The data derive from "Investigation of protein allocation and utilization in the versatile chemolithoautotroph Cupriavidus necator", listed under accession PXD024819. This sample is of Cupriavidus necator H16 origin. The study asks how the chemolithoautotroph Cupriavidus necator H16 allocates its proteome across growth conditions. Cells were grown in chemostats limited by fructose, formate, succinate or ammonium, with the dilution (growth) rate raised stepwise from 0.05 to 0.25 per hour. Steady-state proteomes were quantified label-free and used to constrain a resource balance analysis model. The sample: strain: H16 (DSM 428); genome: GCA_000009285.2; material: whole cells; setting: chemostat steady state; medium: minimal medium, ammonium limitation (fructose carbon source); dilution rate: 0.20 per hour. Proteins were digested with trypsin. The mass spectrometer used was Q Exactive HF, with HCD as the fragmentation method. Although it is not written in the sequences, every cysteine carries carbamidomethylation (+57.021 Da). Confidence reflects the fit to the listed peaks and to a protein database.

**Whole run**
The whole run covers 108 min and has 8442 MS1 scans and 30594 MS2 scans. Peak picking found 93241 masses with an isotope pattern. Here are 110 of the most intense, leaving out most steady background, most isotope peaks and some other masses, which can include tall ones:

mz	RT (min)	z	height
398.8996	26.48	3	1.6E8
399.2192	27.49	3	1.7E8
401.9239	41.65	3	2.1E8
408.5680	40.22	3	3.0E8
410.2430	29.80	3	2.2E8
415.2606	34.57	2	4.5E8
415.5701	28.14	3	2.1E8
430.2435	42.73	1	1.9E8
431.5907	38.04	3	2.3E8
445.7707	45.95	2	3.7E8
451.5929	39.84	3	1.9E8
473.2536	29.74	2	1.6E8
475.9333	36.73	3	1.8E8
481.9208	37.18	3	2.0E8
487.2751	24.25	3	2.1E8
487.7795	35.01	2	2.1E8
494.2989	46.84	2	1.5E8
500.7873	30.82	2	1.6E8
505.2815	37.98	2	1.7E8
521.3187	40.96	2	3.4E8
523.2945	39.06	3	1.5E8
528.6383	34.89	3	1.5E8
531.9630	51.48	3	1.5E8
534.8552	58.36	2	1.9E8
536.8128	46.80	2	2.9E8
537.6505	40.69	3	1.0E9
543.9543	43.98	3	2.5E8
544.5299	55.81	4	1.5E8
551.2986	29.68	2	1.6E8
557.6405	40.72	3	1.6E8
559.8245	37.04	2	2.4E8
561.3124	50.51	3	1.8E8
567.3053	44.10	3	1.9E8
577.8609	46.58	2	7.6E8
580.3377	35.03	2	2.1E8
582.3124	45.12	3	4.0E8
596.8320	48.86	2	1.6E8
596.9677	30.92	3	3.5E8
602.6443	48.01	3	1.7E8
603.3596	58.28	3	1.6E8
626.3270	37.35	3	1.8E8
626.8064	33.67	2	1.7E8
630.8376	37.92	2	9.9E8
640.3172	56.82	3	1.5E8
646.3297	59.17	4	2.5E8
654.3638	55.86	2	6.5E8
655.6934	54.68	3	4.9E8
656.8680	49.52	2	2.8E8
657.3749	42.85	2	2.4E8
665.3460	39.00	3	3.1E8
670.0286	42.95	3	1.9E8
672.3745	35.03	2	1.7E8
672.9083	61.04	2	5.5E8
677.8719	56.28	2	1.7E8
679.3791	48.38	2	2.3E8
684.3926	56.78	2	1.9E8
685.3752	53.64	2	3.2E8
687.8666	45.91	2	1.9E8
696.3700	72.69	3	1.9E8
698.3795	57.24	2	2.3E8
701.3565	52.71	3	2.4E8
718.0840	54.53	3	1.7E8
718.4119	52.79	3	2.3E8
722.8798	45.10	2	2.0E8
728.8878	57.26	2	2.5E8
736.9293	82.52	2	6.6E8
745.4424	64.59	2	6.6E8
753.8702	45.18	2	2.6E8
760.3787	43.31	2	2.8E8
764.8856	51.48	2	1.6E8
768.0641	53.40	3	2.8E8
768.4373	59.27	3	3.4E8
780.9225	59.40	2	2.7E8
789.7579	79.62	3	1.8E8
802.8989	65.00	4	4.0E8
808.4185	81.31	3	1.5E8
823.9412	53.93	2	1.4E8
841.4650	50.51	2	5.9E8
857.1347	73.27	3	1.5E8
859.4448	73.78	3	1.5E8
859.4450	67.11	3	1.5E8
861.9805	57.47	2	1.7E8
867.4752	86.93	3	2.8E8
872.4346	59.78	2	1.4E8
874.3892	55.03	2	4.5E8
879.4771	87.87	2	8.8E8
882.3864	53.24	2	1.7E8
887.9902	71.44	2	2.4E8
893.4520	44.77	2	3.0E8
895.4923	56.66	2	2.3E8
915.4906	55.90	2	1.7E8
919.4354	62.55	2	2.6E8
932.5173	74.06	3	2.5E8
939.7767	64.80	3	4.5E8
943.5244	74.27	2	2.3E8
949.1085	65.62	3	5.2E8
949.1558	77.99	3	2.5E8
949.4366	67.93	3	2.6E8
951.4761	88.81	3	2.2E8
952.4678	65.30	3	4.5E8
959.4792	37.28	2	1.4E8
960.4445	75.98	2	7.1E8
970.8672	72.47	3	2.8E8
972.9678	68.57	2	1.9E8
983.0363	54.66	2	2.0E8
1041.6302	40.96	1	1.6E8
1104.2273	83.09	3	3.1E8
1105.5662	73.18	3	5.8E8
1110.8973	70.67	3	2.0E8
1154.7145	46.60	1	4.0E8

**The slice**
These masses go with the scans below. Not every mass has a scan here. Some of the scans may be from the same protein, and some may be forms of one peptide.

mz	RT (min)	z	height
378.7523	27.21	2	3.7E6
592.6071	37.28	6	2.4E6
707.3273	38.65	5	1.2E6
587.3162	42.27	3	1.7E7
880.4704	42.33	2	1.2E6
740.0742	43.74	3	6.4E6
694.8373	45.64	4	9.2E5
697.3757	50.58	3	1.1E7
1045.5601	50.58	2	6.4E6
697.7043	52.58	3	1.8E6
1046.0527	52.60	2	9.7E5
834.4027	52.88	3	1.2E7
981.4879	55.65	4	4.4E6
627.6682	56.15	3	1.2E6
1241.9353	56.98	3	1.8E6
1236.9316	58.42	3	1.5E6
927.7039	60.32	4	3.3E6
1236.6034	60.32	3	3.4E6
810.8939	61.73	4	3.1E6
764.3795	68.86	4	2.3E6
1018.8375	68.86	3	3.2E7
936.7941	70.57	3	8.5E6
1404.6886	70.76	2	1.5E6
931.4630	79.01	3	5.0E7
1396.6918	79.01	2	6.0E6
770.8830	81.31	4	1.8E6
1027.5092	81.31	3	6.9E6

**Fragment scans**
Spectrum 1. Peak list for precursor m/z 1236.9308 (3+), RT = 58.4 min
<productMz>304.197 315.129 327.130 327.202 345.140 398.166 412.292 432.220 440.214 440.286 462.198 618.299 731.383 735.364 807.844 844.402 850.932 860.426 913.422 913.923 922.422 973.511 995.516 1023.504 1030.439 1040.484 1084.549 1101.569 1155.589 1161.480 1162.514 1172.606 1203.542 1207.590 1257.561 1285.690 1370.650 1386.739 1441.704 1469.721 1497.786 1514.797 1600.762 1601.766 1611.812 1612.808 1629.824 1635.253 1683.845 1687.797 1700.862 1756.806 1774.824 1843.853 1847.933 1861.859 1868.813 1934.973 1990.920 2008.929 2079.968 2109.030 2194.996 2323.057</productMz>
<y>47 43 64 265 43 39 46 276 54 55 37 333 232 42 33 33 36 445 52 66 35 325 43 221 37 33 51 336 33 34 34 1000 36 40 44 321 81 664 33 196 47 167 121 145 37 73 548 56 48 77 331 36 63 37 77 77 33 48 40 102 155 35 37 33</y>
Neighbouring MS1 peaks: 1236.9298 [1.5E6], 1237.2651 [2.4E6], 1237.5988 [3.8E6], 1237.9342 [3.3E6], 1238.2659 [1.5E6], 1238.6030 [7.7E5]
Best hit: LVNLGCATGHPSYVMSSSFAN[Deamidated]QTIAQIELWQER
Assignment confidence: very strong
Protein: Adenosylhomocysteinase (ahcY, Q0KF25)
Peak identities: y3 = 432.22; y4 = 618.30; y5 = 731.38; y6 = 860.43; y7 = 973.51; y8 = 1101.57; y9 = 1172.61; y10 = 1285.69; y11 = 1386.74; y12 = 1514.80; y13 = 1629.82; y14 = 1700.86; y14^2+ = 850.93; y15 = 1847.93; y16 = 1934.97; y18 = 2109.03; y29^2+ = 1635.25; b3 = 327.20; b4 = 440.29; b10 = 1023.50; b12 = 1207.59; b13 = 1370.65; b14 = 1469.72; b14^2+ = 735.36; b15 = 1600.76; b16 = 1687.80; b16^2+ = 844.40; b17 = 1774.82; b18 = 1861.86; b19 = 2008.93; b20 = 2079.97; b20^2+ = 1040.48; b21 = 2195.00; b22 = 2323.06; y8-17 = 1084.55; y9-17 = 1155.59; y13-18 = 1611.81; y13-17 = 1612.81; y14-17 = 1683.85; b17-18 = 1756.81; b18-18 = 1843.85; b18-18^2+ = 922.42; b19-18 = 1990.92; b23-18^2+ = 1203.54; a4 = 412.29; a10 = 995.52; int(AN[Deamidated]Q) = 315.13; int(N[Deamidated]QT-18) = 327.13; int(N[Deamidated]QT) = 345.14; int(FAN[Deamidated]Q) = 462.20; b15 13C = 1601.77

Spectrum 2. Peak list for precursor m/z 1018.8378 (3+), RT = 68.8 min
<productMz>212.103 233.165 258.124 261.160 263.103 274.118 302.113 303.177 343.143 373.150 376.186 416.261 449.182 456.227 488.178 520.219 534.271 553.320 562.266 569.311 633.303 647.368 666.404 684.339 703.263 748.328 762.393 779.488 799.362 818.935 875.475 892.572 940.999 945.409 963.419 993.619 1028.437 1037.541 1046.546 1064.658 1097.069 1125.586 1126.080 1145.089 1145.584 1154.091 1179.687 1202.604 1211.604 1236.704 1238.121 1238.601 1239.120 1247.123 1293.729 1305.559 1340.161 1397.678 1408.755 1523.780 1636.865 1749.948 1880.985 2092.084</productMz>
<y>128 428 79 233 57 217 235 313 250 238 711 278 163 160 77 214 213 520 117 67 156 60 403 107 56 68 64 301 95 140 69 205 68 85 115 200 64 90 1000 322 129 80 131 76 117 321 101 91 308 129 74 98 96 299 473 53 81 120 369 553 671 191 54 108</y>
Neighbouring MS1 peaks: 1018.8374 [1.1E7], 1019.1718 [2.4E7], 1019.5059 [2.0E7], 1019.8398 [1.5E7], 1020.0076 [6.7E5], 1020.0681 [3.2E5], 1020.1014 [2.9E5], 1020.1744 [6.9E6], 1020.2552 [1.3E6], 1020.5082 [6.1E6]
Best hit: IFDWADGGTPNMILDDGGDATLLLHLGAR
Assignment confidence: very strong
Protein: Adenosylhomocysteinase (ahcY, Q0KF25)
Peak identities: y3 = 303.18; y4 = 416.26; y5 = 553.32; y6 = 666.40; y7 = 779.49; y8 = 892.57; y9 = 993.62; y10 = 1064.66; y11 = 1179.69; y12 = 1236.70; y13 = 1293.73; y13^2+ = 647.37; y14 = 1408.76; y15 = 1523.78; y15^2+ = 762.39; y16 = 1636.87; y16^2+ = 818.94; y17 = 1749.95; y17^2+ = 875.48; y18 = 1880.99; y18^2+ = 941.00; y20 = 2092.08; y20^2+ = 1046.55; y21^2+ = 1097.07; y22^2+ = 1125.59; y23^2+ = 1154.09; y24^2+ = 1211.60; y25^2+ = 1247.12; y26^2+ = 1340.16; y27^2+ = 1397.68; b2 = 261.16; b3 = 376.19; b4 = 562.27; b5 = 633.30; b6 = 748.33; b9 = 963.42; b12 = 1305.56; y20-18^2+ = 1037.54; y23-18^2+ = 1145.09; y23-17^2+ = 1145.58; y24-18^2+ = 1202.60; y25-18^2+ = 1238.12; y25-17^2+ = 1238.60; b9-18 = 945.41; a2 = 233.17; a4 = 534.27; int(PN) = 212.10; int(WA) = 258.12; int(FD) = 263.10; int(DW-28) = 274.12; int(DW) = 302.11; int(PNM) = 343.14; int(DWA) = 373.15; int(FDW) = 449.18; int(PNMI) = 456.23; int(DWAD) = 488.18; int(FDWA) = 520.22; int(PNMIL) = 569.31; int(PNMILD) = 684.34; y22^2+ 13C = 1126.08

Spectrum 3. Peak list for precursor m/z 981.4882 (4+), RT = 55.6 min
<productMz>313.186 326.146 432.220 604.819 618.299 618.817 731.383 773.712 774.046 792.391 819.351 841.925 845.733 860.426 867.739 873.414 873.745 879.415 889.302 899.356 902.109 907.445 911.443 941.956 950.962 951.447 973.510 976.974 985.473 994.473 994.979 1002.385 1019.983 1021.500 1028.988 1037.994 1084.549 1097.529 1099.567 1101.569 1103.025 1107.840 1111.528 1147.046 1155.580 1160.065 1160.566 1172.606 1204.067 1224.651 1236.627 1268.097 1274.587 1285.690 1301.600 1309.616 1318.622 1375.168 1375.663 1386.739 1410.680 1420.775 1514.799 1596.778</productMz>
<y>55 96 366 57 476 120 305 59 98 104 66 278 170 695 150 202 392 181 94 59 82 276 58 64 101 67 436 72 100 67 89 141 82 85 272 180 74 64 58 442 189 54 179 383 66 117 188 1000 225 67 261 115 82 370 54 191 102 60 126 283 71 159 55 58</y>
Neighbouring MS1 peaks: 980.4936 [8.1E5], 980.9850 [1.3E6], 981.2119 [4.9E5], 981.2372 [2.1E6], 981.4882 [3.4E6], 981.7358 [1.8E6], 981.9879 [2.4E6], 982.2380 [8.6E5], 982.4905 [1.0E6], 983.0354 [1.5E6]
Best hit: GRLVNLGCATGHPSYVMSSSFANQTIAQIELWQER via the M+2 peak
Assignment confidence: very strong
Protein: Adenosylhomocysteinase (ahcY, Q0KF25)
Peak identities: y3 = 432.22; y4 = 618.30; y5 = 731.38; y6 = 860.43; y7 = 973.51; y8 = 1101.57; y9 = 1172.61; y10 = 1285.69; y11 = 1386.74; y12 = 1514.80; b11 = 1099.57; b12 = 1236.63; b12^2+ = 618.82; b15^2+ = 792.39; b16^2+ = 841.93; b17^2+ = 907.45; b18^2+ = 950.96; b19^2+ = 994.47; b20^2+ = 1037.99; b21^2+ = 1111.53; b22^2+ = 1147.05; b23^2+ = 1204.07; b24^2+ = 1268.10; b24^3+ = 845.73; b25^2+ = 1318.62; b25^3+ = 879.42; b26^2+ = 1375.17; b27^2+ = 1410.68; y8-17 = 1084.55; y9-17 = 1155.58; y20-18^2+ = 1160.57; b18-18^2+ = 941.96; b19-18^2+ = 985.47; b20-18^2+ = 1028.99; b25-18^2+ = 1309.62; int(IAQ) = 313.19; b19^2+ 13C = 994.98; b26^2+ 13C = 1375.66

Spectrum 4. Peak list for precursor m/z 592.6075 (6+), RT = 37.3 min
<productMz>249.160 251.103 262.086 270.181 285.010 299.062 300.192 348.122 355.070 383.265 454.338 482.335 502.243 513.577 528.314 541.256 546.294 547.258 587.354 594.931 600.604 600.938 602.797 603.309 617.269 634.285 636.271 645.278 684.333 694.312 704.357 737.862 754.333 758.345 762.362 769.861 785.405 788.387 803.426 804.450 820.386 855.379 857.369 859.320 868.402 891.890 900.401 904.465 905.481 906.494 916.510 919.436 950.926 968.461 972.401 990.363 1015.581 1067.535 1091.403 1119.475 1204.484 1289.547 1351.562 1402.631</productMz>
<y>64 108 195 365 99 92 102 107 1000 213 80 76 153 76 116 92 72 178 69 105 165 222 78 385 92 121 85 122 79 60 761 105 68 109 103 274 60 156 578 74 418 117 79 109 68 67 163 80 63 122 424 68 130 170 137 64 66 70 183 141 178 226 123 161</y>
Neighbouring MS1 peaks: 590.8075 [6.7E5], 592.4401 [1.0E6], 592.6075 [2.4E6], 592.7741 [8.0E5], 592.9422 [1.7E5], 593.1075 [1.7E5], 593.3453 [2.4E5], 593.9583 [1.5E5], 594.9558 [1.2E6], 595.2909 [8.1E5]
Best hit: VVTMDYAAEHGDIFVTCTGNYHVITHDHM[Oxidation]AK via the M+2 peak
Assignment confidence: very strong
Protein: Adenosylhomocysteinase (ahcY, Q0KF25)
Peak identities: y4 = 502.24; y5 = 617.27; y6 = 754.33; y7 = 855.38; y8 = 968.46; y9 = 1067.54; y10^2+ = 602.80; y11^2+ = 684.33; y13^2+ = 769.86; y13^3+ = 513.58; y14^2+ = 820.39; y14^3+ = 547.26; y15^2+ = 900.40; y15^3+ = 600.60; y16^2+ = 950.93; y16^3+ = 634.29; b3 = 300.19; b12 = 1289.55; b12^2+ = 645.28; b13 = 1402.63; y8-64 = 904.47; y13-64^2+ = 737.86; y14-64^2+ = 788.39; y15-64^2+ = 868.40; y15-17^2+ = 891.89; b12-18^2+ = 636.27; int(TMD) = 348.12; y15^3+ 13C = 600.94

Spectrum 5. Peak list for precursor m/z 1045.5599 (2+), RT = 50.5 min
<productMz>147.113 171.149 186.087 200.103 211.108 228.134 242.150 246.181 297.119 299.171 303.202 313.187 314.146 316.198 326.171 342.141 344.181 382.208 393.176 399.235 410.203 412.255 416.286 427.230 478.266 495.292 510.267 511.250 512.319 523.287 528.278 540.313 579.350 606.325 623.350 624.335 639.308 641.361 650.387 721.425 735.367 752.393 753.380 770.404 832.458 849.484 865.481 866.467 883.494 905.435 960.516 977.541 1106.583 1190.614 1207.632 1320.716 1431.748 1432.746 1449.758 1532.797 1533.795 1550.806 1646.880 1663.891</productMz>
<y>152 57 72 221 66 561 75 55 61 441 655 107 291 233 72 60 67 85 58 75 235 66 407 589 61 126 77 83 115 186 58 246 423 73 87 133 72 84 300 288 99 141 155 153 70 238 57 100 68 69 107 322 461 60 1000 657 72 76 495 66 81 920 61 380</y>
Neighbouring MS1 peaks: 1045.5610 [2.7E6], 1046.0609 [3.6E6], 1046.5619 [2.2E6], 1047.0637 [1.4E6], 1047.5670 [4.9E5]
Best hit: LNAQLTELTEQQAAYIGVK
Assignment confidence: very strong
Protein: Adenosylhomocysteinase (ahcY, Q0KF25)
Peak identities: y1 = 147.11; y2 = 246.18; y3 = 303.20; y4 = 416.29; y5 = 579.35; y6 = 650.39; y7 = 721.43; y8 = 849.48; y9 = 977.54; y10 = 1106.58; y11 = 1207.63; y12 = 1320.72; y13 = 1449.76; y14 = 1550.81; y15 = 1663.89; b2 = 228.13; b3 = 299.17; b4 = 427.23; b5 = 540.31; b6 = 641.36; b7 = 770.40; b8 = 883.49; y9-17 = 960.52; y11-17 = 1190.61; y13-18 = 1431.75; y14-18 = 1532.80; b2-17 = 211.11; b4-17 = 410.20; b5-17 = 523.29; b6-18 = 623.35; b6-17 = 624.34; b7-18 = 752.39; b7-17 = 753.38; b8-18 = 865.48; b8-17 = 866.47; a4 = 399.24; a5 = 512.32; int(NA) = 186.09; int(AQ) = 200.10; int(QL) = 242.15; int(AQL) = 313.19; int(NAQ) = 314.15; int(LTE-18) = 326.17; int(LTE) = 344.18; y13-18 13C = 1432.75; y14-18 13C = 1533.80

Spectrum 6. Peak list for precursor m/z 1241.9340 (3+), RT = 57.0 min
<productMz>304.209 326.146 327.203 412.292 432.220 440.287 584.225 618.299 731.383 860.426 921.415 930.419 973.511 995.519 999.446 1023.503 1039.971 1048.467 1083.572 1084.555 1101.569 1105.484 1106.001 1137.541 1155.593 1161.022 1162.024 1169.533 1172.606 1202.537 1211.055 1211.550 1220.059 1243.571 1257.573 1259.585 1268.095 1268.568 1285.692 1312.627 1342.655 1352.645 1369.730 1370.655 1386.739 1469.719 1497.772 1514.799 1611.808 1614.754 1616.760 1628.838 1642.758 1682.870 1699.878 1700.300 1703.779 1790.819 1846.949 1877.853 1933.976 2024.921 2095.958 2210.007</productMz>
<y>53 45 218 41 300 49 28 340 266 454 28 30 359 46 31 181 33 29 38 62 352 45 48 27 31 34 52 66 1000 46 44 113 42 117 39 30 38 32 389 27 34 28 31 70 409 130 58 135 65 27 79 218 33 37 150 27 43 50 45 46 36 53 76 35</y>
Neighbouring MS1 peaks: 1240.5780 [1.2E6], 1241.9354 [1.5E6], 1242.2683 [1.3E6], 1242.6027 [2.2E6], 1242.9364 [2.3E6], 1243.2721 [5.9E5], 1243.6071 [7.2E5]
Compared with scan 1, the neutral mass is about 15.01 Da heavier. Recurring here: that scan's y5, y6, y7, y8, y9, y10, y11 and y12. Moved by the same mass, divided by the ion's charge: scan 1's b21 to 2210.01, y29^2+ to 1642.76.
Best hit: LVNLGCATGHPSYVM[Oxidation]SSSFANQTIAQIELWQER
Assignment confidence: very strong
Protein: Adenosylhomocysteinase (ahcY, Q0KF25)
Peak identities: y3 = 432.22; y4 = 618.30; y5 = 731.38; y6 = 860.43; y7 = 973.51; y8 = 1101.57; y9 = 1172.61; y10 = 1285.69; y11 = 1386.74; y12 = 1514.80; y13 = 1628.84; y14 = 1699.88; y15 = 1846.95; y16 = 1933.98; y29^2+ = 1642.76; b3 = 327.20; b4 = 440.29; b10 = 1023.50; b13 = 1370.66; b14 = 1469.72; b15 = 1616.76; b16 = 1703.78; b17 = 1790.82; b18 = 1877.85; b19 = 2024.92; b20 = 2095.96; b21 = 2210.01; b22^2+ = 1169.53; b23^2+ = 1220.06; y12-17 = 1497.77; y13-17 = 1611.81; b13-18 = 1352.65; b18-18^2+ = 930.42; b20-17^2+ = 1039.97; b22-17^2+ = 1161.02; b23-18^2+ = 1211.06; b23-17^2+ = 1211.55; b24-17^2+ = 1268.10; a4 = 412.29; a13 = 1342.66

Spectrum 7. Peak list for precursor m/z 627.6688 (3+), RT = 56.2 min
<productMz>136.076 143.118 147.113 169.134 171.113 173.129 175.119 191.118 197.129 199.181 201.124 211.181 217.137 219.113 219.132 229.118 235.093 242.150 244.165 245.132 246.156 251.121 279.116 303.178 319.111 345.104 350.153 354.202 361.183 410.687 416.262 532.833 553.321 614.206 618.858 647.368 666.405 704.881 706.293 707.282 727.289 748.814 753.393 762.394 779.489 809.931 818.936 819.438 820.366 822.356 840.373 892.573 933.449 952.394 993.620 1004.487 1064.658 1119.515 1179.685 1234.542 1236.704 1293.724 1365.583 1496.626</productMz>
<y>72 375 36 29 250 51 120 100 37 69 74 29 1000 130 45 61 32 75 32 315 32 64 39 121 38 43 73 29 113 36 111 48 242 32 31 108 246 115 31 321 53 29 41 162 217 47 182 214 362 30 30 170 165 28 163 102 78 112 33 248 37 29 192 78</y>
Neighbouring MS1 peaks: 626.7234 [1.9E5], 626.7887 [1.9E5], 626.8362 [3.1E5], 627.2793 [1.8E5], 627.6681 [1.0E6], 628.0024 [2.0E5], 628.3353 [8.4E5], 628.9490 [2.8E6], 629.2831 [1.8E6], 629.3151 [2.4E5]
Against scan 2, this peptide measures about 1173.51 Da lighter. Shared peaks include that scan's y9, y10, y11, y12, y13, y13^2+, y15^2+ and y16^2+.
Best hit: MILDDGGDATLLLHLGAR
Assignment confidence: very strong
Protein: Adenosylhomocysteinase (ahcY, Q0KF25)
Peak identities: y1 = 175.12; y2 = 246.16; y3 = 303.18; y4 = 416.26; y5 = 553.32; y6 = 666.41; y7 = 779.49; y8 = 892.57; y9 = 993.62; y10 = 1064.66; y10^2+ = 532.83; y11 = 1179.69; y12 = 1236.70; y12^2+ = 618.86; y13 = 1293.72; y13^2+ = 647.37; y14^2+ = 704.88; y15^2+ = 762.39; y16^2+ = 818.94; b2 = 245.13; y15-18^2+ = 753.39; y16-18^2+ = 809.93; a2 = 217.14; int(LG-28) = 143.12; int(LG) = 171.11; int(LD-28) = 201.12; int(LD) = 229.12; int(LGA) = 242.15; int(DDGG) = 345.10; y16^2+ 13C = 819.44

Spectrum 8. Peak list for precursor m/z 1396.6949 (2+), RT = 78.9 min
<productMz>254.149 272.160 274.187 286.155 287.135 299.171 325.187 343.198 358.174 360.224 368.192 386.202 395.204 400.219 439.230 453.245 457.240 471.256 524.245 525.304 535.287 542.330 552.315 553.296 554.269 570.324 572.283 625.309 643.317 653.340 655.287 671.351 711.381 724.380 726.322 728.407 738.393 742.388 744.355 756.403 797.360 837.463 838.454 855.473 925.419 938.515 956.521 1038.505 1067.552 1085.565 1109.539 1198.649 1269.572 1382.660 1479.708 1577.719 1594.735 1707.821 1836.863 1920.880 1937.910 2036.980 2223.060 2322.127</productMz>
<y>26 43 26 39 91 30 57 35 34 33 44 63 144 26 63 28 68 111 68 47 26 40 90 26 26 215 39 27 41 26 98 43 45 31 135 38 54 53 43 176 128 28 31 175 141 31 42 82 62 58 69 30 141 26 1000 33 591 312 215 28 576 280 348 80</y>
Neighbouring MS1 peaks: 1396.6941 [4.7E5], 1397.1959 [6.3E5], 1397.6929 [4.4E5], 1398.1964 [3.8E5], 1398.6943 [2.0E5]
Best hit: ALSAQVWVTEIDPICALQAAMEGYR
Assignment confidence: very strong
Protein: Adenosylhomocysteinase (ahcY, Q0KF25)
Peak identities: y3 = 395.20; y4 = 524.25; y5 = 655.29; y6 = 726.32; y7 = 797.36; y8 = 925.42; y9 = 1038.51; y10 = 1109.54; y11 = 1269.57; y12 = 1382.66; y13 = 1479.71; y14 = 1594.74; y15 = 1707.82; y16 = 1836.86; y17 = 1937.91; y18 = 2036.98; y19 = 2223.06; y20 = 2322.13; b3 = 272.16; b4 = 343.20; b5 = 471.26; b6 = 570.32; b7 = 756.40; b8 = 855.47; b9 = 956.52; b10 = 1085.57; b11 = 1198.65; y14-17 = 1577.72; y17-17 = 1920.88; b3-18 = 254.15; b4-18 = 325.19; b5-18 = 453.25; b6-18 = 552.32; b6-17 = 553.30; b7-18 = 738.39; b8-18 = 837.46; b8-17 = 838.45; b9-18 = 938.52; b10-18 = 1067.55; a6 = 542.33; a7 = 728.41; int(VW) = 286.16; int(SAQ) = 287.14; int(AQV) = 299.17; int(SAQV) = 386.20; int(LSAQ) = 400.22

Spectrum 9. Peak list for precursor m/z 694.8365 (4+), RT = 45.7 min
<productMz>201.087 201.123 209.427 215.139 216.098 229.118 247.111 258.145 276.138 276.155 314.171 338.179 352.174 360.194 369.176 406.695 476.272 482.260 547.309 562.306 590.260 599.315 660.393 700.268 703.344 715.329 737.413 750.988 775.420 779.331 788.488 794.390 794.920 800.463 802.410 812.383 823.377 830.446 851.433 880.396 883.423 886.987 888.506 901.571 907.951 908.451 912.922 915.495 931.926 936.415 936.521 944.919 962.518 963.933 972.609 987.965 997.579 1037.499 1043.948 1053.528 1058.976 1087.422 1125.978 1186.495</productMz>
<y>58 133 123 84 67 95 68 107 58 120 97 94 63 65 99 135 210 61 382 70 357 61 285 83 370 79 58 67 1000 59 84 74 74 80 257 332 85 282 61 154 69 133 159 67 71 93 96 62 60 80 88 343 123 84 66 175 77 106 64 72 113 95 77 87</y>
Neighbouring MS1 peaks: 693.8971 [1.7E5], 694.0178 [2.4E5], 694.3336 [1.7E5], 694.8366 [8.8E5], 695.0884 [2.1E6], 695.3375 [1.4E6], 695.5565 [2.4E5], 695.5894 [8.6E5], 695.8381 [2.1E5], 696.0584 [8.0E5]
Best hit: M[Oxidation]KDQAIVCNIGHFDNEIDIASIEK
Assignment confidence: very strong
Protein: Adenosylhomocysteinase (ahcY, Q0KF25)
Peak identities: y2 = 276.16; y4 = 476.27; y5 = 547.31; y6 = 660.39; y7 = 775.42; y8 = 888.51; y14^2+ = 794.39; y16^2+ = 907.95; y17^2+ = 987.97; y18^2+ = 1037.50; b2 = 276.14; b5 = 590.26; b6 = 703.34; b6^2+ = 352.17; b7 = 802.41; b14^2+ = 823.38; b15^2+ = 880.40; b16^2+ = 944.92; b18^2+ = 1058.98; y2-18 = 258.15; b16-17^2+ = 936.42; int(SI) = 201.12; int(ID) = 229.12; y16^2+ 13C = 908.45

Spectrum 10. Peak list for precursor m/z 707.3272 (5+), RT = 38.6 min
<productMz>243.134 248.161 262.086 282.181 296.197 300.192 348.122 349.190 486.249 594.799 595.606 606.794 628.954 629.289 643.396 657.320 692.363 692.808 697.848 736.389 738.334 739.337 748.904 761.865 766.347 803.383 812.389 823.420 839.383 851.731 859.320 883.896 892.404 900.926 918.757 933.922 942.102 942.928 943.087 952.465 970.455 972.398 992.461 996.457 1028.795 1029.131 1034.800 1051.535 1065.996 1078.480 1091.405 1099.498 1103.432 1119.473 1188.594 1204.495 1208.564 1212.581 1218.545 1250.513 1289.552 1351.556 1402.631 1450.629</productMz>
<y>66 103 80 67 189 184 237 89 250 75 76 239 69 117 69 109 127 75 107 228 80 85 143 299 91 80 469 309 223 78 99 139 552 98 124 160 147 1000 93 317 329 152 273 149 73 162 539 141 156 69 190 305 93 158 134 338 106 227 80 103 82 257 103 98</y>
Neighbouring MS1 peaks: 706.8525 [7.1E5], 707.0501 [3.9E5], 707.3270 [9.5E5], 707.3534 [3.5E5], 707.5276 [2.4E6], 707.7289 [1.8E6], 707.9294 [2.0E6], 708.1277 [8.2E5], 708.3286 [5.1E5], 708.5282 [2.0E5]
Best hit: VVTMDYAAEHGDIFVTCTGNYHVITHDHMAK
Assignment confidence: very strong
Protein: Adenosylhomocysteinase (ahcY, Q0KF25)
Peak identities: y3 = 349.19; y4 = 486.25; y6 = 738.33; y7 = 839.38; y8 = 952.47; y9 = 1051.54; y10 = 1188.59; y10^2+ = 594.80; y13^2+ = 761.87; y14^2+ = 812.39; y15^2+ = 892.40; y16^2+ = 942.93; y16^3+ = 628.95; y17^2+ = 992.46; y18^2+ = 1066.00; y21^2+ = 1208.56; y22^3+ = 851.73; y25^3+ = 942.10; y26^3+ = 996.46; y27^3+ = 1034.80; y28^3+ = 1078.48; b3 = 300.19; b12 = 1289.55; b13 = 1402.63; y14-18^2+ = 803.38; y15-17^2+ = 883.90; y16-18^2+ = 933.92; b3-18 = 282.18; b10-18 = 1099.50; b13-18^2+ = 692.81; b14-18^2+ = 766.35; int(TC) = 262.09; int(TMD) = 348.12; y16^3+ 13C = 629.29

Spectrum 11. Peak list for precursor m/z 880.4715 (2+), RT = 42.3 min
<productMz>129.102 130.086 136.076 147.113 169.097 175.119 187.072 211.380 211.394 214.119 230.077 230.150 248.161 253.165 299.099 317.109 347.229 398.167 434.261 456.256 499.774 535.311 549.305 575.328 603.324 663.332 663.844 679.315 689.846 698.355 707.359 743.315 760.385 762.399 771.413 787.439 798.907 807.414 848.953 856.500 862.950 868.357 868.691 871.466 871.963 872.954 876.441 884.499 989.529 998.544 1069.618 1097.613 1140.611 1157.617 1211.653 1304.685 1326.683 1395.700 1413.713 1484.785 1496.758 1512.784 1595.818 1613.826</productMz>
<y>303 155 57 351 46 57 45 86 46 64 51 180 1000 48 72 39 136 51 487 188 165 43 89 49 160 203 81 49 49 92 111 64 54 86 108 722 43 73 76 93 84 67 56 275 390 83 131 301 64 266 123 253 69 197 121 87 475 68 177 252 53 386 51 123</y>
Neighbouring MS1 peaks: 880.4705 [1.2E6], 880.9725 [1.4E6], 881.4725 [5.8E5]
Best hit: GELRFPAINVNDSVTK
Assignment confidence: very strong
Protein: Adenosylhomocysteinase (ahcY, Q0KF25)
Peak identities: y1 = 147.11; y2 = 248.16; y3 = 347.23; y4 = 434.26; y6 = 663.33; y7 = 762.40; y8 = 876.44; y9 = 989.53; y11 = 1157.62; y12 = 1304.69; y14^2+ = 787.44; b2 = 187.07; b4 = 456.26; b5 = 603.32; b7 = 771.41; b8 = 884.50; b9 = 998.54; b9^2+ = 499.77; b10 = 1097.61; b10^2+ = 549.31; b11 = 1211.65; b12 = 1326.68; b12^2+ = 663.84; b13 = 1413.71; b13^2+ = 707.36; b14 = 1512.78; b15 = 1613.83; b15^2+ = 807.41; y1-18 = 129.10; y1-17 = 130.09; y2-18 = 230.15; b13-18 = 1395.70; b13-18^2+ = 698.36; b15-18 = 1595.82; b15-17^2+ = 798.91; a5 = 575.33; a8 = 856.50; a10 = 1069.62; a14 = 1484.79; precursor-18^2+ = 871.47; precursor-17^2+ = 871.96; int(PA) = 169.10; int(NV) = 214.12; int(ND) = 230.08; int(NDS-18) = 299.10; int(NDS) = 317.11

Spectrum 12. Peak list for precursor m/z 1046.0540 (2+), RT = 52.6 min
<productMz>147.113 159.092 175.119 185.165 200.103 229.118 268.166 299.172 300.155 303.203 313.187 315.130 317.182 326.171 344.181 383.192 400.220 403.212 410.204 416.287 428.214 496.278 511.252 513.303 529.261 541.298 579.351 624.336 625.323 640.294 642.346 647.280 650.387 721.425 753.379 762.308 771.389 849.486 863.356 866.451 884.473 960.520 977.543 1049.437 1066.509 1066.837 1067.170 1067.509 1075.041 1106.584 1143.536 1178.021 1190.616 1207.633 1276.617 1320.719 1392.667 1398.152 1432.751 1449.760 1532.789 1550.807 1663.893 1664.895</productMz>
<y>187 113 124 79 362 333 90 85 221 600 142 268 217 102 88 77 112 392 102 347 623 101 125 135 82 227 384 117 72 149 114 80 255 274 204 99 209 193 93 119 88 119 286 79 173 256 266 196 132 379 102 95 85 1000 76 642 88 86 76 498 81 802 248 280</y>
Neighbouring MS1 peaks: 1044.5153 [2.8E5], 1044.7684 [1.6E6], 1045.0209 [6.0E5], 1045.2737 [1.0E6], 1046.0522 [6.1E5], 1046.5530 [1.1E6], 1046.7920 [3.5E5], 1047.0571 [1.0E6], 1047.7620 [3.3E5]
Relative to scan 5, this peptide measures about 0.99 Da heavier. Recurring here: scan 5's y8, y9, y10, y11, y12, y13, y14 and y15. Shifted by that mass: scan 5's b2 to 229.12, b3 to 300.16, b4 to 428.21, b5 to 541.30, b6 to 642.35.
Best hit: LN[Deamidated]AQLTELTEQQAAYIGVK
Assignment confidence: very strong
Protein: Adenosylhomocysteinase (ahcY, Q0KF25)
Peak identities: y1 = 147.11; y3 = 303.20; y4 = 416.29; y5 = 579.35; y6 = 650.39; y7 = 721.43; y8 = 849.49; y9 = 977.54; y10 = 1106.58; y11 = 1207.63; y12 = 1320.72; y13 = 1449.76; y14 = 1550.81; y15 = 1663.89; b2 = 229.12; b3 = 300.16; b4 = 428.21; b5 = 541.30; b6 = 642.35; b7 = 771.39; b8 = 884.47; y9-17 = 960.52; y11-17 = 1190.62; y14-18 = 1532.79; b4-18 = 410.20; b6-18 = 624.34; b6-17 = 625.32; b7-18 = 753.38; a4 = 400.22; a5 = 513.30; int(AQ) = 200.10; int(AQL) = 313.19; int(N[Deamidated]AQ) = 315.13; int(LTE-18) = 326.17; int(LTE) = 344.18; y15 13C = 1664.90

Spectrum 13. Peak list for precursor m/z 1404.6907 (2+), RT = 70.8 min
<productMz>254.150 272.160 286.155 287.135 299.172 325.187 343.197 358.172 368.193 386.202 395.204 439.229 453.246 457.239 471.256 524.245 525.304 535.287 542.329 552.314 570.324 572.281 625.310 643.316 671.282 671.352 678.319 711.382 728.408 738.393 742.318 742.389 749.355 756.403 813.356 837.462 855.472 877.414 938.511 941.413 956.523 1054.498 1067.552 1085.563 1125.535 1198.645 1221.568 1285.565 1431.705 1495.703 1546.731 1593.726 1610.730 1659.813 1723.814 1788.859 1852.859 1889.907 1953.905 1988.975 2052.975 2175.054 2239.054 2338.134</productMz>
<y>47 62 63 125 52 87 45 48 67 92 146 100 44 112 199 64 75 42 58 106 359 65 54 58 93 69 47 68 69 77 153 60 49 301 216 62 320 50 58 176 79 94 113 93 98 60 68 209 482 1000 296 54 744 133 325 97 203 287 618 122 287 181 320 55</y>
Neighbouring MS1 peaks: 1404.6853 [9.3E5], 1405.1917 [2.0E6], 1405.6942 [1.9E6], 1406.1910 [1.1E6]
Relative to scan 8, the neutral mass is about 15.99 Da heavier. The peaks in common include that scan's b6, b7, b8, b9, b10, b11, y3 and y4. Moved by the same mass: that scan's y5 to 671.28, y6 to 742.32, y7 to 813.36, y8 to 941.41, y9 to 1054.50.
Best hit: ALSAQVWVTEIDPICALQAAM[Oxidation]EGYR
Assignment confidence: very strong
Protein: Adenosylhomocysteinase (ahcY, Q0KF25)
Peak identities: y3 = 395.20; y4 = 524.25; y5 = 671.28; y6 = 742.32; y7 = 813.36; y8 = 941.41; y9 = 1054.50; y10 = 1125.54; y11 = 1285.57; y13 = 1495.70; y14 = 1610.73; y15 = 1723.81; y16 = 1852.86; y17 = 1953.91; y18 = 2052.98; y19 = 2239.05; y20 = 2338.13; b3 = 272.16; b4 = 343.20; b5 = 471.26; b6 = 570.32; b7 = 756.40; b8 = 855.47; b9 = 956.52; b10 = 1085.56; b11 = 1198.65; y6-64 = 678.32; y7-64 = 749.36; y8-64 = 877.41; y11-64 = 1221.57; y13-64 = 1431.71; y14-64 = 1546.73; y15-64 = 1659.81; y16-64 = 1788.86; y17-64 = 1889.91; y18-64 = 1988.98; y19-64 = 2175.05; b3-18 = 254.15; b4-18 = 325.19; b5-18 = 453.25; b6-18 = 552.31; b7-18 = 738.39; b8-18 = 837.46; b9-18 = 938.51; b10-18 = 1067.55; a6 = 542.33; a7 = 728.41; int(VW) = 286.16; int(SAQ) = 287.14; int(AQV) = 299.17; int(SAQV) = 386.20

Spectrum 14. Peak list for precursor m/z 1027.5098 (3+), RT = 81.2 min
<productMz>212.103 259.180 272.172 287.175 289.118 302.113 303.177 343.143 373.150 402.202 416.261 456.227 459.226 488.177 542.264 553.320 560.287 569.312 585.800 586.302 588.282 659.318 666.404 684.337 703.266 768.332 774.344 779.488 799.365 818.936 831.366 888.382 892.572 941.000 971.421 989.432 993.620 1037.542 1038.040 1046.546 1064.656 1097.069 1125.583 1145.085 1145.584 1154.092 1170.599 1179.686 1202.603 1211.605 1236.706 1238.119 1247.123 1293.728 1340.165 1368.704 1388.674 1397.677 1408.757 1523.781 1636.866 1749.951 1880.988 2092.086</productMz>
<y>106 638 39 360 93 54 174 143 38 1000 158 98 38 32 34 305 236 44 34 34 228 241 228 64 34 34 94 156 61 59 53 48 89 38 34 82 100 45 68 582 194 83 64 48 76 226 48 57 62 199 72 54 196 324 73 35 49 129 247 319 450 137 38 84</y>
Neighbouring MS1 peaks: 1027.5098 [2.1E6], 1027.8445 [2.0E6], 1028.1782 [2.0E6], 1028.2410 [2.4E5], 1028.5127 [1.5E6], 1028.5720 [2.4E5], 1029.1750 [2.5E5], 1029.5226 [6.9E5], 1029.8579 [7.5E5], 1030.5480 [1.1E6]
Against scan 2, the neutral mass is about 26.02 Da heavier. Recurring here: scan 2's y20^2+, y21^2+, y22^2+, y23^2+, y24^2+, y25^2+, y26^2+ and y27^2+. Moved by the same mass: scan 2's b2 to 287.18, b3 to 402.20, b4 to 588.28, b5 to 659.32, b6 to 774.34.
Best hit: [Delta:H(2)C(2)]-IFDWADGGTPNMILDDGGDATLLLHLGAR
Assignment confidence: strong
Protein: Adenosylhomocysteinase (ahcY, Q0KF25)
Peak identities: y3 = 303.18; y4 = 416.26; y5 = 553.32; y6 = 666.40; y7 = 779.49; y8 = 892.57; y9 = 993.62; y10 = 1064.66; y11 = 1179.69; y12 = 1236.71; y13 = 1293.73; y14 = 1408.76; y15 = 1523.78; y16 = 1636.87; y16^2+ = 818.94; y17 = 1749.95; y18 = 1880.99; y18^2+ = 941.00; y20 = 2092.09; y20^2+ = 1046.55; y21^2+ = 1097.07; y22^2+ = 1125.58; y23^2+ = 1154.09; y24^2+ = 1211.61; y25^2+ = 1247.12; y26^2+ = 1340.17; y27^2+ = 1397.68; b2 = 287.18; b3 = 402.20; b4 = 588.28; b5 = 659.32; b6 = 774.34; b7 = 831.37; b8 = 888.38; b9 = 989.43; y20-18^2+ = 1037.54; y20-17^2+ = 1038.04; y23-18^2+ = 1145.09; y23-17^2+ = 1145.58; y24-18^2+ = 1202.60; y25-18^2+ = 1238.12; y27-18^2+ = 1388.67; b9-18 = 971.42; a2 = 259.18; a4 = 560.29; int(PN) = 212.10; int(DW) = 302.11; int(PNM) = 343.14; int(DWA) = 373.15; int(PNMI) = 456.23; int(DWAD) = 488.18; int(PNMIL) = 569.31; int(PNMILD) = 684.34

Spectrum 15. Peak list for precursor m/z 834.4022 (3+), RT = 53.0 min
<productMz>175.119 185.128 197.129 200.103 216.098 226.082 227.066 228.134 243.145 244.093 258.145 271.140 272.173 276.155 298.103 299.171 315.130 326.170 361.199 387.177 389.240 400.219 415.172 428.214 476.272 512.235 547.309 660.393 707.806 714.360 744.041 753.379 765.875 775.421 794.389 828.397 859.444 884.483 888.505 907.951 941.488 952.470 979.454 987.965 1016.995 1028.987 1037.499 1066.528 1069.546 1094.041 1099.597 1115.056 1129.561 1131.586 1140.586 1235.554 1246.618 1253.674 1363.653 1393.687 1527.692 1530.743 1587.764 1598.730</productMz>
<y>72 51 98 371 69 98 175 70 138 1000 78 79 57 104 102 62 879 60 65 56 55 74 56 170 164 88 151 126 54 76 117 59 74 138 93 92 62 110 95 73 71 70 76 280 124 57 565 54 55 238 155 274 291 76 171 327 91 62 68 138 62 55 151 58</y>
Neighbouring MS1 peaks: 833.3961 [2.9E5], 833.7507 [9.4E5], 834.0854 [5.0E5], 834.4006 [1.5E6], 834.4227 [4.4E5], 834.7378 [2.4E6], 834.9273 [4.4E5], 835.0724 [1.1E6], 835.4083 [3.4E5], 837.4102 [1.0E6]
Relative to scan 9, the neutral mass is about 275.13 Da lighter. The peaks in common include that scan's y5, y6, y7, y8, y14^2+, y16^2+, y17^2+ and y18^2+. Shifted by that mass: that scan's b5 to 315.13 (b3 here), b6 to 428.21 (b4 here).
Best hit: DQAIVCNIGHFDNEIDIASIEK
Assignment confidence: very strong
Protein: Adenosylhomocysteinase (ahcY, Q0KF25)
Peak identities: y2 = 276.16; y3 = 389.24; y4 = 476.27; y5 = 547.31; y6 = 660.39; y7 = 775.42; y8 = 888.51; y10 = 1131.59; y11 = 1246.62; y12 = 1393.69; y13 = 1530.74; y13^2+ = 765.88; y14 = 1587.76; y14^2+ = 794.39; y16^2+ = 907.95; y17^2+ = 987.97; y18^2+ = 1037.50; y19^2+ = 1094.04; y20^2+ = 1129.56; y20^3+ = 753.38; b2 = 244.09; b3 = 315.13; b4 = 428.21; y2-18 = 258.15; y17-17^2+ = 979.45; y18-17^2+ = 1028.99; b2-18 = 226.08; b2-17 = 227.07; b3-17 = 298.10; a2 = 216.10; a4 = 400.22; precursor-18^3+ = 828.40; int(AI) = 185.13; int(QA) = 200.10; int(NI) = 228.13

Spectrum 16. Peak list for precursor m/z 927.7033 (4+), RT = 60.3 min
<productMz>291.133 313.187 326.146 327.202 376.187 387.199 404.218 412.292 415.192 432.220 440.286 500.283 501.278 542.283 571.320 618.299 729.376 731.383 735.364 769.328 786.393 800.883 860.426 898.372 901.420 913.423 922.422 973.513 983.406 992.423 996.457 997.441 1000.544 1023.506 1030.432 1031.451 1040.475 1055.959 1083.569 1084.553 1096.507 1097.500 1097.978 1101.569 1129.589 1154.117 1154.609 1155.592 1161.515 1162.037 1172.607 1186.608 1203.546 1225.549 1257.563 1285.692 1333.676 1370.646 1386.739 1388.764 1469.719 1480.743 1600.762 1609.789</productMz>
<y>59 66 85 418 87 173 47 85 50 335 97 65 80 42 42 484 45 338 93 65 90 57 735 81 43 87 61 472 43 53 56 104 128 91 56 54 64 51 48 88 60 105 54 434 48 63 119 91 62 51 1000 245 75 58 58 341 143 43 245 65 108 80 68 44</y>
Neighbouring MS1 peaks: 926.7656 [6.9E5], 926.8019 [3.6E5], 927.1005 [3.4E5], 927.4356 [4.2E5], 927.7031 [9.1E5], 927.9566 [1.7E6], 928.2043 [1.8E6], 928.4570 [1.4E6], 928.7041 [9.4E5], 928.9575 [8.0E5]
Against scan 1, this peptide measures about 0.99 Da lighter. Recurring here: scan 1's y4, y5, y6, y7, y8, y9, y10 and y11.
Best hit: LVNLGCATGHPSYVMSSSFANQTIAQIELWQER
Assignment confidence: very strong
Protein: Adenosylhomocysteinase (ahcY, Q0KF25)
Peak identities: y3 = 432.22; y4 = 618.30; y5 = 731.38; y6 = 860.43; y7 = 973.51; y8 = 1101.57; y9 = 1172.61; y10 = 1285.69; y11 = 1386.74; b3 = 327.20; b4 = 440.29; b10 = 1023.51; b13 = 1370.65; b14 = 1469.72; b14^2+ = 735.36; b15 = 1600.76; b15^2+ = 800.88; b20^2+ = 1040.48; b21^2+ = 1097.50; y3-17 = 415.19; y8-18^2+ = 542.28; b18-18^2+ = 922.42; b19-17^2+ = 996.46; b23-17^2+ = 1203.55; a4 = 412.29; int(IAQ) = 313.19
Likely co-fragmented peptide: FVEFFGEGTASLALPDR (2+, m/z 928.46): b3 = 376.19; y3 = 387.20; y4 = 500.28; y5 = 571.32; y10 = 1000.54; y11 = 1129.59; y12 = 1186.61; y13 = 1333.68; y14 = 1480.74; y15 = 1609.79

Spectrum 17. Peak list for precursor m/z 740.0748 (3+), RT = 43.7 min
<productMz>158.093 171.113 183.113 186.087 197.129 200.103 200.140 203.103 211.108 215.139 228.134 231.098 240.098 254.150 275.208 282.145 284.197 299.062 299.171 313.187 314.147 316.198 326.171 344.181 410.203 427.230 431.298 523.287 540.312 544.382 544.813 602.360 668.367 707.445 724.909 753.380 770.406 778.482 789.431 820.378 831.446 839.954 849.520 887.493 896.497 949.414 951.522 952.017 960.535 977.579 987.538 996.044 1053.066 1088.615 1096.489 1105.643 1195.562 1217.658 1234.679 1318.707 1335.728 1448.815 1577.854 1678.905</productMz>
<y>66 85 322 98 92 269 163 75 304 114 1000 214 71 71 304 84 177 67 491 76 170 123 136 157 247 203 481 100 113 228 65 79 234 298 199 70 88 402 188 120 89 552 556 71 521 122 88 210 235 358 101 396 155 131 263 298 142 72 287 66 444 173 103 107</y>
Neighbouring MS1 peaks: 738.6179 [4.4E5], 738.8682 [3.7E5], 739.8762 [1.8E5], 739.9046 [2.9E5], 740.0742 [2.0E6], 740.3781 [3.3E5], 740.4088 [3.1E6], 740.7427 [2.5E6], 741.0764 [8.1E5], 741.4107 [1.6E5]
Relative to scan 5, this peptide measures about 128.10 Da heavier. The peaks in common include scan 5's b2, b3, b4, b5 and b7. Moved by the same mass: that scan's y1 to 275.21 (y2 here), y3 to 431.30 (y4 here), y4 to 544.38 (y5 here), y5 to 707.45 (y6 here), y6 to 778.48 (y7 here).
Best hit: LNAQLTELTEQQAAYIGVKK
Assignment confidence: very strong
Protein: Adenosylhomocysteinase (ahcY, Q0KF25)
Peak identities: y2 = 275.21; y4 = 431.30; y5 = 544.38; y6 = 707.45; y7 = 778.48; y8 = 849.52; y9 = 977.58; y10 = 1105.64; y11 = 1234.68; y12 = 1335.73; y12^2+ = 668.37; y13 = 1448.82; y13^2+ = 724.91; y14 = 1577.85; y14^2+ = 789.43; y15 = 1678.91; y15^2+ = 839.95; y16^2+ = 896.50; y18^2+ = 996.04; y19^2+ = 1053.07; b2 = 228.13; b3 = 299.17; b4 = 427.23; b5 = 540.31; b7 = 770.41; y10-17 = 1088.62; y10-17^2+ = 544.81; y11-17 = 1217.66; y12-17 = 1318.71; y15-17^2+ = 831.45; y16-18^2+ = 887.49; y17-18^2+ = 951.52; y17-17^2+ = 952.02; y18-17^2+ = 987.54; b2-17 = 211.11; b3-17 = 282.15; b4-17 = 410.20; b5-17 = 523.29; b7-17 = 753.38; a2 = 200.14; int(NA-28) = 158.09; int(NA) = 186.09; int(LT-18) = 197.13; int(AQ) = 200.10; int(TE-28) = 203.10; int(LT) = 215.14; int(TE) = 231.10; int(AQL) = 313.19; int(NAQ) = 314.15; int(LTE-18) = 326.17; int(LTE) = 344.18
Likely co-fragmented peptide: VAIVFEADDGSVTR (2+, m/z 739.88): b2 = 171.11; b3 = 284.20; y8 = 820.38; y10 = 1096.49; y11 = 1195.56

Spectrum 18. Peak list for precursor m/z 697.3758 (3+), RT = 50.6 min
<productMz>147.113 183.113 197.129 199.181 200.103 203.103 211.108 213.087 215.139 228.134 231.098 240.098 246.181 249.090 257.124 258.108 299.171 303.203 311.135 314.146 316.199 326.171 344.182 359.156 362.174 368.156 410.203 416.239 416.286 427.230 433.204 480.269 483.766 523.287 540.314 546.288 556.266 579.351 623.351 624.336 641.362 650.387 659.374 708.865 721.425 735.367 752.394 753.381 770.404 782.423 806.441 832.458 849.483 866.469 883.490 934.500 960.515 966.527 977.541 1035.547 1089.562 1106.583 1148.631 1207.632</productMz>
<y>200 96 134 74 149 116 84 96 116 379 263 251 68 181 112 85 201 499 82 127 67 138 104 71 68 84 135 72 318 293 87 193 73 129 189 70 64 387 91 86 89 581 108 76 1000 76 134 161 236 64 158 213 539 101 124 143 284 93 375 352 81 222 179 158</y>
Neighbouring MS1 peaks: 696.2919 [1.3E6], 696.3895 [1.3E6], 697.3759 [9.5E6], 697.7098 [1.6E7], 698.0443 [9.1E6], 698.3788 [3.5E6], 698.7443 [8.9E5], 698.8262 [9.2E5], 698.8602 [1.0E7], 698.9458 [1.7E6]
The same neutral mass as scan 5, at another charge and at about the same time. Shared peaks include scan 5's y4, y5, y6, y7, y8, y9, y10 and y11.
Best hit: LNAQLTELTEQQAAYIGVK
Assignment confidence: very strong
Protein: Adenosylhomocysteinase (ahcY, Q0KF25)
Peak identities: y1 = 147.11; y2 = 246.18; y3 = 303.20; y4 = 416.29; y5 = 579.35; y6 = 650.39; y7 = 721.43; y8 = 849.48; y9 = 977.54; y10 = 1106.58; y11 = 1207.63; b2 = 228.13; b3 = 299.17; b4 = 427.23; b5 = 540.31; b6 = 641.36; b7 = 770.40; b8 = 883.49; y9-17 = 960.52; y10-17 = 1089.56; b2-17 = 211.11; b4-17 = 410.20; b5-17 = 523.29; b6-18 = 623.35; b6-17 = 624.34; b7-18 = 752.39; b7-17 = 753.38; b8-17 = 866.47; b9-18 = 966.53; int(LT-18) = 197.13; int(AQ) = 200.10; int(TE-28) = 203.10; int(TE-18) = 213.09; int(LT) = 215.14; int(TE) = 231.10; int(EQ-18) = 240.10; int(QQ) = 257.12; int(EQ) = 258.11; int(NAQ) = 314.15; int(LTE-18) = 326.17; int(LTE) = 344.18; int(TEQ) = 359.16

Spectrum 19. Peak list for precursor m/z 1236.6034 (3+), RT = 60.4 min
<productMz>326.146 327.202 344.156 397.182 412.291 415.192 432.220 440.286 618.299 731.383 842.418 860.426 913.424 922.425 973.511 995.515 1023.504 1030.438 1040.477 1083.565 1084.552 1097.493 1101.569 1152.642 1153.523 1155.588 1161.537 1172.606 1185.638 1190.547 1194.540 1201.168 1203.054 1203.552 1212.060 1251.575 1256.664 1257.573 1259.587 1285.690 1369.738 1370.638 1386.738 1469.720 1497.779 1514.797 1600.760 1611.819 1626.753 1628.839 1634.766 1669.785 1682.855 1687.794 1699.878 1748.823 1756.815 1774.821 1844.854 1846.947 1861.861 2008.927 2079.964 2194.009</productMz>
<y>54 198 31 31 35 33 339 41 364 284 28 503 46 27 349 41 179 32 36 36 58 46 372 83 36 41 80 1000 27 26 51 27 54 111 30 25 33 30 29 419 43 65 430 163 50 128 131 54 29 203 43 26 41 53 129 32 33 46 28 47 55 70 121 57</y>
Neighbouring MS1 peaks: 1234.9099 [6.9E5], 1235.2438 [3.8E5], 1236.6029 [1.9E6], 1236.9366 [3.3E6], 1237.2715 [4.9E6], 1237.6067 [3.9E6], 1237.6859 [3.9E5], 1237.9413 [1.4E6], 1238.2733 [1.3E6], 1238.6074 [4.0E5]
Same neutral mass as scan 16, at another charge and at about the same time. Shared peaks include scan 16's y4, y5, y6, y7, y8, y9, y10 and y11.
Best hit: LVNLGCATGHPSYVMSSSFANQTIAQIELWQER
Assignment confidence: very strong
Protein: Adenosylhomocysteinase (ahcY, Q0KF25)
Peak identities: y3 = 432.22; y4 = 618.30; y5 = 731.38; y6 = 860.43; y7 = 973.51; y8 = 1101.57; y9 = 1172.61; y10 = 1285.69; y11 = 1386.74; y12 = 1514.80; y13 = 1628.84; y14 = 1699.88; y15 = 1846.95; y29^2+ = 1634.77; b3 = 327.20; b4 = 440.29; b10 = 1023.50; b14 = 1469.72; b15 = 1600.76; b16 = 1687.79; b17 = 1774.82; b18 = 1861.86; b19 = 2008.93; b20 = 2079.96; b20^2+ = 1040.48; b21 = 2194.01; b22^2+ = 1161.54; b23^2+ = 1212.06; y3-17 = 415.19; y6-18 = 842.42; y8-18 = 1083.57; y8-17 = 1084.55; y9-17 = 1155.59; y12-17 = 1497.78; y13-17 = 1611.82; y14-17 = 1682.86; b16-18 = 1669.79; b17-18 = 1756.82; b18-18^2+ = 922.43; b23-18^2+ = 1203.05; b23-17^2+ = 1203.55; b24-18^2+ = 1259.59; a4 = 412.29; a10 = 995.52; int(NQT-18) = 326.15; int(NQT) = 344.16

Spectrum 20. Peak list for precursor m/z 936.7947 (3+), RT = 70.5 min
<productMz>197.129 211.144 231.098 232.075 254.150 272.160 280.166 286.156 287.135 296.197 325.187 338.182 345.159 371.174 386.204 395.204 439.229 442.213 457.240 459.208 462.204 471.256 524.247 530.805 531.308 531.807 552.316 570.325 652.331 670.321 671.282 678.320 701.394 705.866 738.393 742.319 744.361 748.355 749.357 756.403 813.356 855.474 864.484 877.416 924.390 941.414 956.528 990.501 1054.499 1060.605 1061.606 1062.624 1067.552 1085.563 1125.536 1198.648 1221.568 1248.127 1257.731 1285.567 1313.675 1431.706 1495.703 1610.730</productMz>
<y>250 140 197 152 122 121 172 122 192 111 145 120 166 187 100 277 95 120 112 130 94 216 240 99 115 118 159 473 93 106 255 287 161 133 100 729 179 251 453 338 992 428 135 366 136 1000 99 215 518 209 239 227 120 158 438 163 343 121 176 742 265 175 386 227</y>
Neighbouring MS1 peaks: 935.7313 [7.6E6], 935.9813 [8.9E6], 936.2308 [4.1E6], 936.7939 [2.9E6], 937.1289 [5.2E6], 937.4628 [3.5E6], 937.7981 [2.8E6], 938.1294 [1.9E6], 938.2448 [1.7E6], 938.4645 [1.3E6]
The same neutral mass as scan 13, at another charge and at about the same time. Shared peaks include scan 13's y6, y7, y8, y9, y10, y11, y13 and y14.
Best hit: ALSAQVWVTEIDPICALQAAM[Oxidation]EGYR
Assignment confidence: very strong
Protein: Adenosylhomocysteinase (ahcY, Q0KF25)
Peak identities: y2 = 338.18; y3 = 395.20; y4 = 524.25; y5 = 671.28; y6 = 742.32; y7 = 813.36; y8 = 941.41; y9 = 1054.50; y10 = 1125.54; y11 = 1285.57; y13 = 1495.70; y13^2+ = 748.36; y14 = 1610.73; b3 = 272.16; b5 = 471.26; b6 = 570.33; b7 = 756.40; b8 = 855.47; b9 = 956.53; b10 = 1085.56; b11 = 1198.65; b12 = 1313.68; y6-64 = 678.32; y7-64 = 749.36; y8-64 = 877.42; y8-17 = 924.39; y8-18^2+ = 462.20; y9-64 = 990.50; y11-64 = 1221.57; y13-64 = 1431.71; b3-18 = 254.15; b4-18 = 325.19; b6-18 = 552.32; b7-18 = 738.39; b10-18 = 1067.55; int(PI) = 211.14; int(TE) = 231.10; int(CA) = 232.08; int(VW) = 286.16; int(SAQ) = 287.14; int(ICA) = 345.16; int(PIC) = 371.17; int(SAQV) = 386.20; int(PICA) = 442.21; int(TEID) = 459.21

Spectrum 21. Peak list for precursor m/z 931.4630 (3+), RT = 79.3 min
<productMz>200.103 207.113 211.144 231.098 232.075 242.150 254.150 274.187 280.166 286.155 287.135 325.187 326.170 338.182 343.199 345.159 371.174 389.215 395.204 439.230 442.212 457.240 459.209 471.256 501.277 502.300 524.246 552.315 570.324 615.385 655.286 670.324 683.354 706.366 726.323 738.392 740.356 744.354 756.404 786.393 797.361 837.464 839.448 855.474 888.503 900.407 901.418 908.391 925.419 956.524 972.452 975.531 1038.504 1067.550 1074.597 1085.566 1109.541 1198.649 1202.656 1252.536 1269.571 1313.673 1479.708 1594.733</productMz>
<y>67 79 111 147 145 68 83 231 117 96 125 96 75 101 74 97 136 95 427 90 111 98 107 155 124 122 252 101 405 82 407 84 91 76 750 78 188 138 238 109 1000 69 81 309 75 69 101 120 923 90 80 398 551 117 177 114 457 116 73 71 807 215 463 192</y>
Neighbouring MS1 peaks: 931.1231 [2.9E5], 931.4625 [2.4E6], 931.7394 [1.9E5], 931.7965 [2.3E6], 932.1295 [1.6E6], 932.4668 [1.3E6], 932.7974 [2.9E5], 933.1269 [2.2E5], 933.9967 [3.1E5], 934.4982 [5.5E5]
The same neutral mass as scan 8, at another charge and at about the same time. The peaks in common include scan 8's y6, y7, y8, y9, y10, y11, y13 and y14.
Best hit: ALSAQVWVTEIDPICALQAAMEGYR
Assignment confidence: very strong
Protein: Adenosylhomocysteinase (ahcY, Q0KF25)
Peak identities: y2 = 338.18; y3 = 395.20; y4 = 524.25; y5 = 655.29; y6 = 726.32; y7 = 797.36; y8 = 925.42; y9 = 1038.50; y10 = 1109.54; y11 = 1269.57; y13 = 1479.71; y13^2+ = 740.36; y14 = 1594.73; b4 = 343.20; b5 = 471.26; b6 = 570.32; b7 = 756.40; b8 = 855.47; b9 = 956.52; b10 = 1085.57; b11 = 1198.65; b12 = 1313.67; y8-17 = 908.39; y11-17 = 1252.54; b3-18 = 254.15; b4-18 = 325.19; b6-18 = 552.32; b7-18 = 738.39; b8-18 = 837.46; b10-18 = 1067.55; int(AQ) = 200.10; int(PI) = 211.14; int(TE) = 231.10; int(CA) = 232.08; int(LQ) = 242.15; int(VW) = 286.16; int(SAQ) = 287.14; int(IDP) = 326.17; int(ICA) = 345.16; int(PIC) = 371.17; int(PICA) = 442.21; int(TEID) = 459.21; int(PICALQ) = 683.35

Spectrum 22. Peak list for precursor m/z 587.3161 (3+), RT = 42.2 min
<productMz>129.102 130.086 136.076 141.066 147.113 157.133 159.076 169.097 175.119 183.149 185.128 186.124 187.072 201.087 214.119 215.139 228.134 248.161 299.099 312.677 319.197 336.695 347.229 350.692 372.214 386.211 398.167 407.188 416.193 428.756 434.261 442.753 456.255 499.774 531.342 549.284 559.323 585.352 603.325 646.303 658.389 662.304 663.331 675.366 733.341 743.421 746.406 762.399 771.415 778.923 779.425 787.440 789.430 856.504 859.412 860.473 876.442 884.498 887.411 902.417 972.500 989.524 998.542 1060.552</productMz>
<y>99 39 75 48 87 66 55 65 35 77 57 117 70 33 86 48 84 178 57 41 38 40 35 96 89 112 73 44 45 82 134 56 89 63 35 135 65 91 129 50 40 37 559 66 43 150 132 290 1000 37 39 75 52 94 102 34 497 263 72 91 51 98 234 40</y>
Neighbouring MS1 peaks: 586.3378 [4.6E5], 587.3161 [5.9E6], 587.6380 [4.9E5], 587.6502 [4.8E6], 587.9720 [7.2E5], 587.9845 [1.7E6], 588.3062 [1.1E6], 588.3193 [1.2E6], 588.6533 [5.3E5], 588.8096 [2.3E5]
The same neutral mass as scan 11, in a different charge state and at about the same time. Shared peaks include that scan's y2, y3, y4, y6, y7, y8, y9 and y14^2+.
Best hit: GELRFPAINVNDSVTK
Assignment confidence: very strong
Protein: Adenosylhomocysteinase (ahcY, Q0KF25)
Peak identities: y1 = 147.11; y2 = 248.16; y3 = 347.23; y4 = 434.26; y5 = 549.28; y6 = 663.33; y7 = 762.40; y8 = 876.44; y9 = 989.52; y14^2+ = 787.44; b2 = 187.07; b4 = 456.26; b5 = 603.33; b6^2+ = 350.69; b7 = 771.42; b7^2+ = 386.21; b8 = 884.50; b8^2+ = 442.75; b9 = 998.54; b9^2+ = 499.77; y1-18 = 129.10; y1-17 = 130.09; y6-17 = 646.30; y8-17 = 859.41; y9-17 = 972.50; y14-17^2+ = 778.92; a2 = 159.08; a7 = 743.42; a8 = 856.50; int(AI-28) = 157.13; int(PA) = 169.10; int(AI) = 185.13; int(NV-28) = 186.12; int(NV) = 214.12; int(IN) = 228.13; y14-17^2+ 13C = 779.43
Likely co-fragmented peptide: AGLHGFTM[Oxidation]ALAQEVATK (3+, m/z 587.64): y3 = 319.20; y6 = 675.37; y7 = 746.41; b9 = 902.42

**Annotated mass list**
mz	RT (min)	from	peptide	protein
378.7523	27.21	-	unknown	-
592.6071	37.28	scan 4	VVTMDYAAEHGDIFVTCTGNYHVITHDHM[Oxidation]AK via the M+2 peak	ahcY
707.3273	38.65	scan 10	VVTMDYAAEHGDIFVTCTGNYHVITHDHMAK	ahcY
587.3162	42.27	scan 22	GELRFPAINVNDSVTK	ahcY
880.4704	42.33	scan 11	GELRFPAINVNDSVTK	ahcY
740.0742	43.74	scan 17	LNAQLTELTEQQAAYIGVKK	ahcY
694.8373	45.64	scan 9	M[Oxidation]KDQAIVCNIGHFDNEIDIASIEK	ahcY
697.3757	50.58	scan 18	LNAQLTELTEQQAAYIGVK	ahcY
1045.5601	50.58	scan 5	LNAQLTELTEQQAAYIGVK	ahcY
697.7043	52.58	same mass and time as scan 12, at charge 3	LN[Deamidated]AQLTELTEQQAAYIGVK	ahcY
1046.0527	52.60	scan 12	LN[Deamidated]AQLTELTEQQAAYIGVK	ahcY
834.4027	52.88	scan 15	DQAIVCNIGHFDNEIDIASIEK	ahcY
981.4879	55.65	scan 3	GRLVNLGCATGHPSYVMSSSFANQTIAQIELWQER via the M+2 peak	ahcY
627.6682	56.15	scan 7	MILDDGGDATLLLHLGAR	ahcY
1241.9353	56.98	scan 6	LVNLGCATGHPSYVM[Oxidation]SSSFANQTIAQIELWQER	ahcY
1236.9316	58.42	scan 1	LVNLGCATGHPSYVMSSSFAN[Deamidated]QTIAQIELWQER	ahcY
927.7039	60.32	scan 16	LVNLGCATGHPSYVMSSSFANQTIAQIELWQER	ahcY
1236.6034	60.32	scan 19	LVNLGCATGHPSYVMSSSFANQTIAQIELWQER	ahcY
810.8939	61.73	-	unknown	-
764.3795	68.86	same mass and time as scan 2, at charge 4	IFDWADGGTPNMILDDGGDATLLLHLGAR	ahcY
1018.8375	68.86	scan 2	IFDWADGGTPNMILDDGGDATLLLHLGAR	ahcY
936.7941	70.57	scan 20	ALSAQVWVTEIDPICALQAAM[Oxidation]EGYR	ahcY
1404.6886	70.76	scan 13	ALSAQVWVTEIDPICALQAAM[Oxidation]EGYR	ahcY
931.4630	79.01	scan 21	ALSAQVWVTEIDPICALQAAMEGYR	ahcY
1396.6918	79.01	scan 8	ALSAQVWVTEIDPICALQAAMEGYR	ahcY
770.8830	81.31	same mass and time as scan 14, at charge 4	[Delta:H(2)C(2)]-IFDWADGGTPNMILDDGGDATLLLHLGAR	ahcY
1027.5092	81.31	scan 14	[Delta:H(2)C(2)]-IFDWADGGTPNMILDDGGDATLLLHLGAR	ahcY

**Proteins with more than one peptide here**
- Scans 1, 2, 3, 4, 5, 6, 7, 8, 9, 10, 11, 12, 13, 14, 15, 16, 17, 18, 19, 20, 21 and 22: 11 peptides of Adenosylhomocysteinase (ahcY, Q0KF25). These scans cover residues 121-149, 211-226, 274-353, 380-414 and 442-461 of its 472 residues.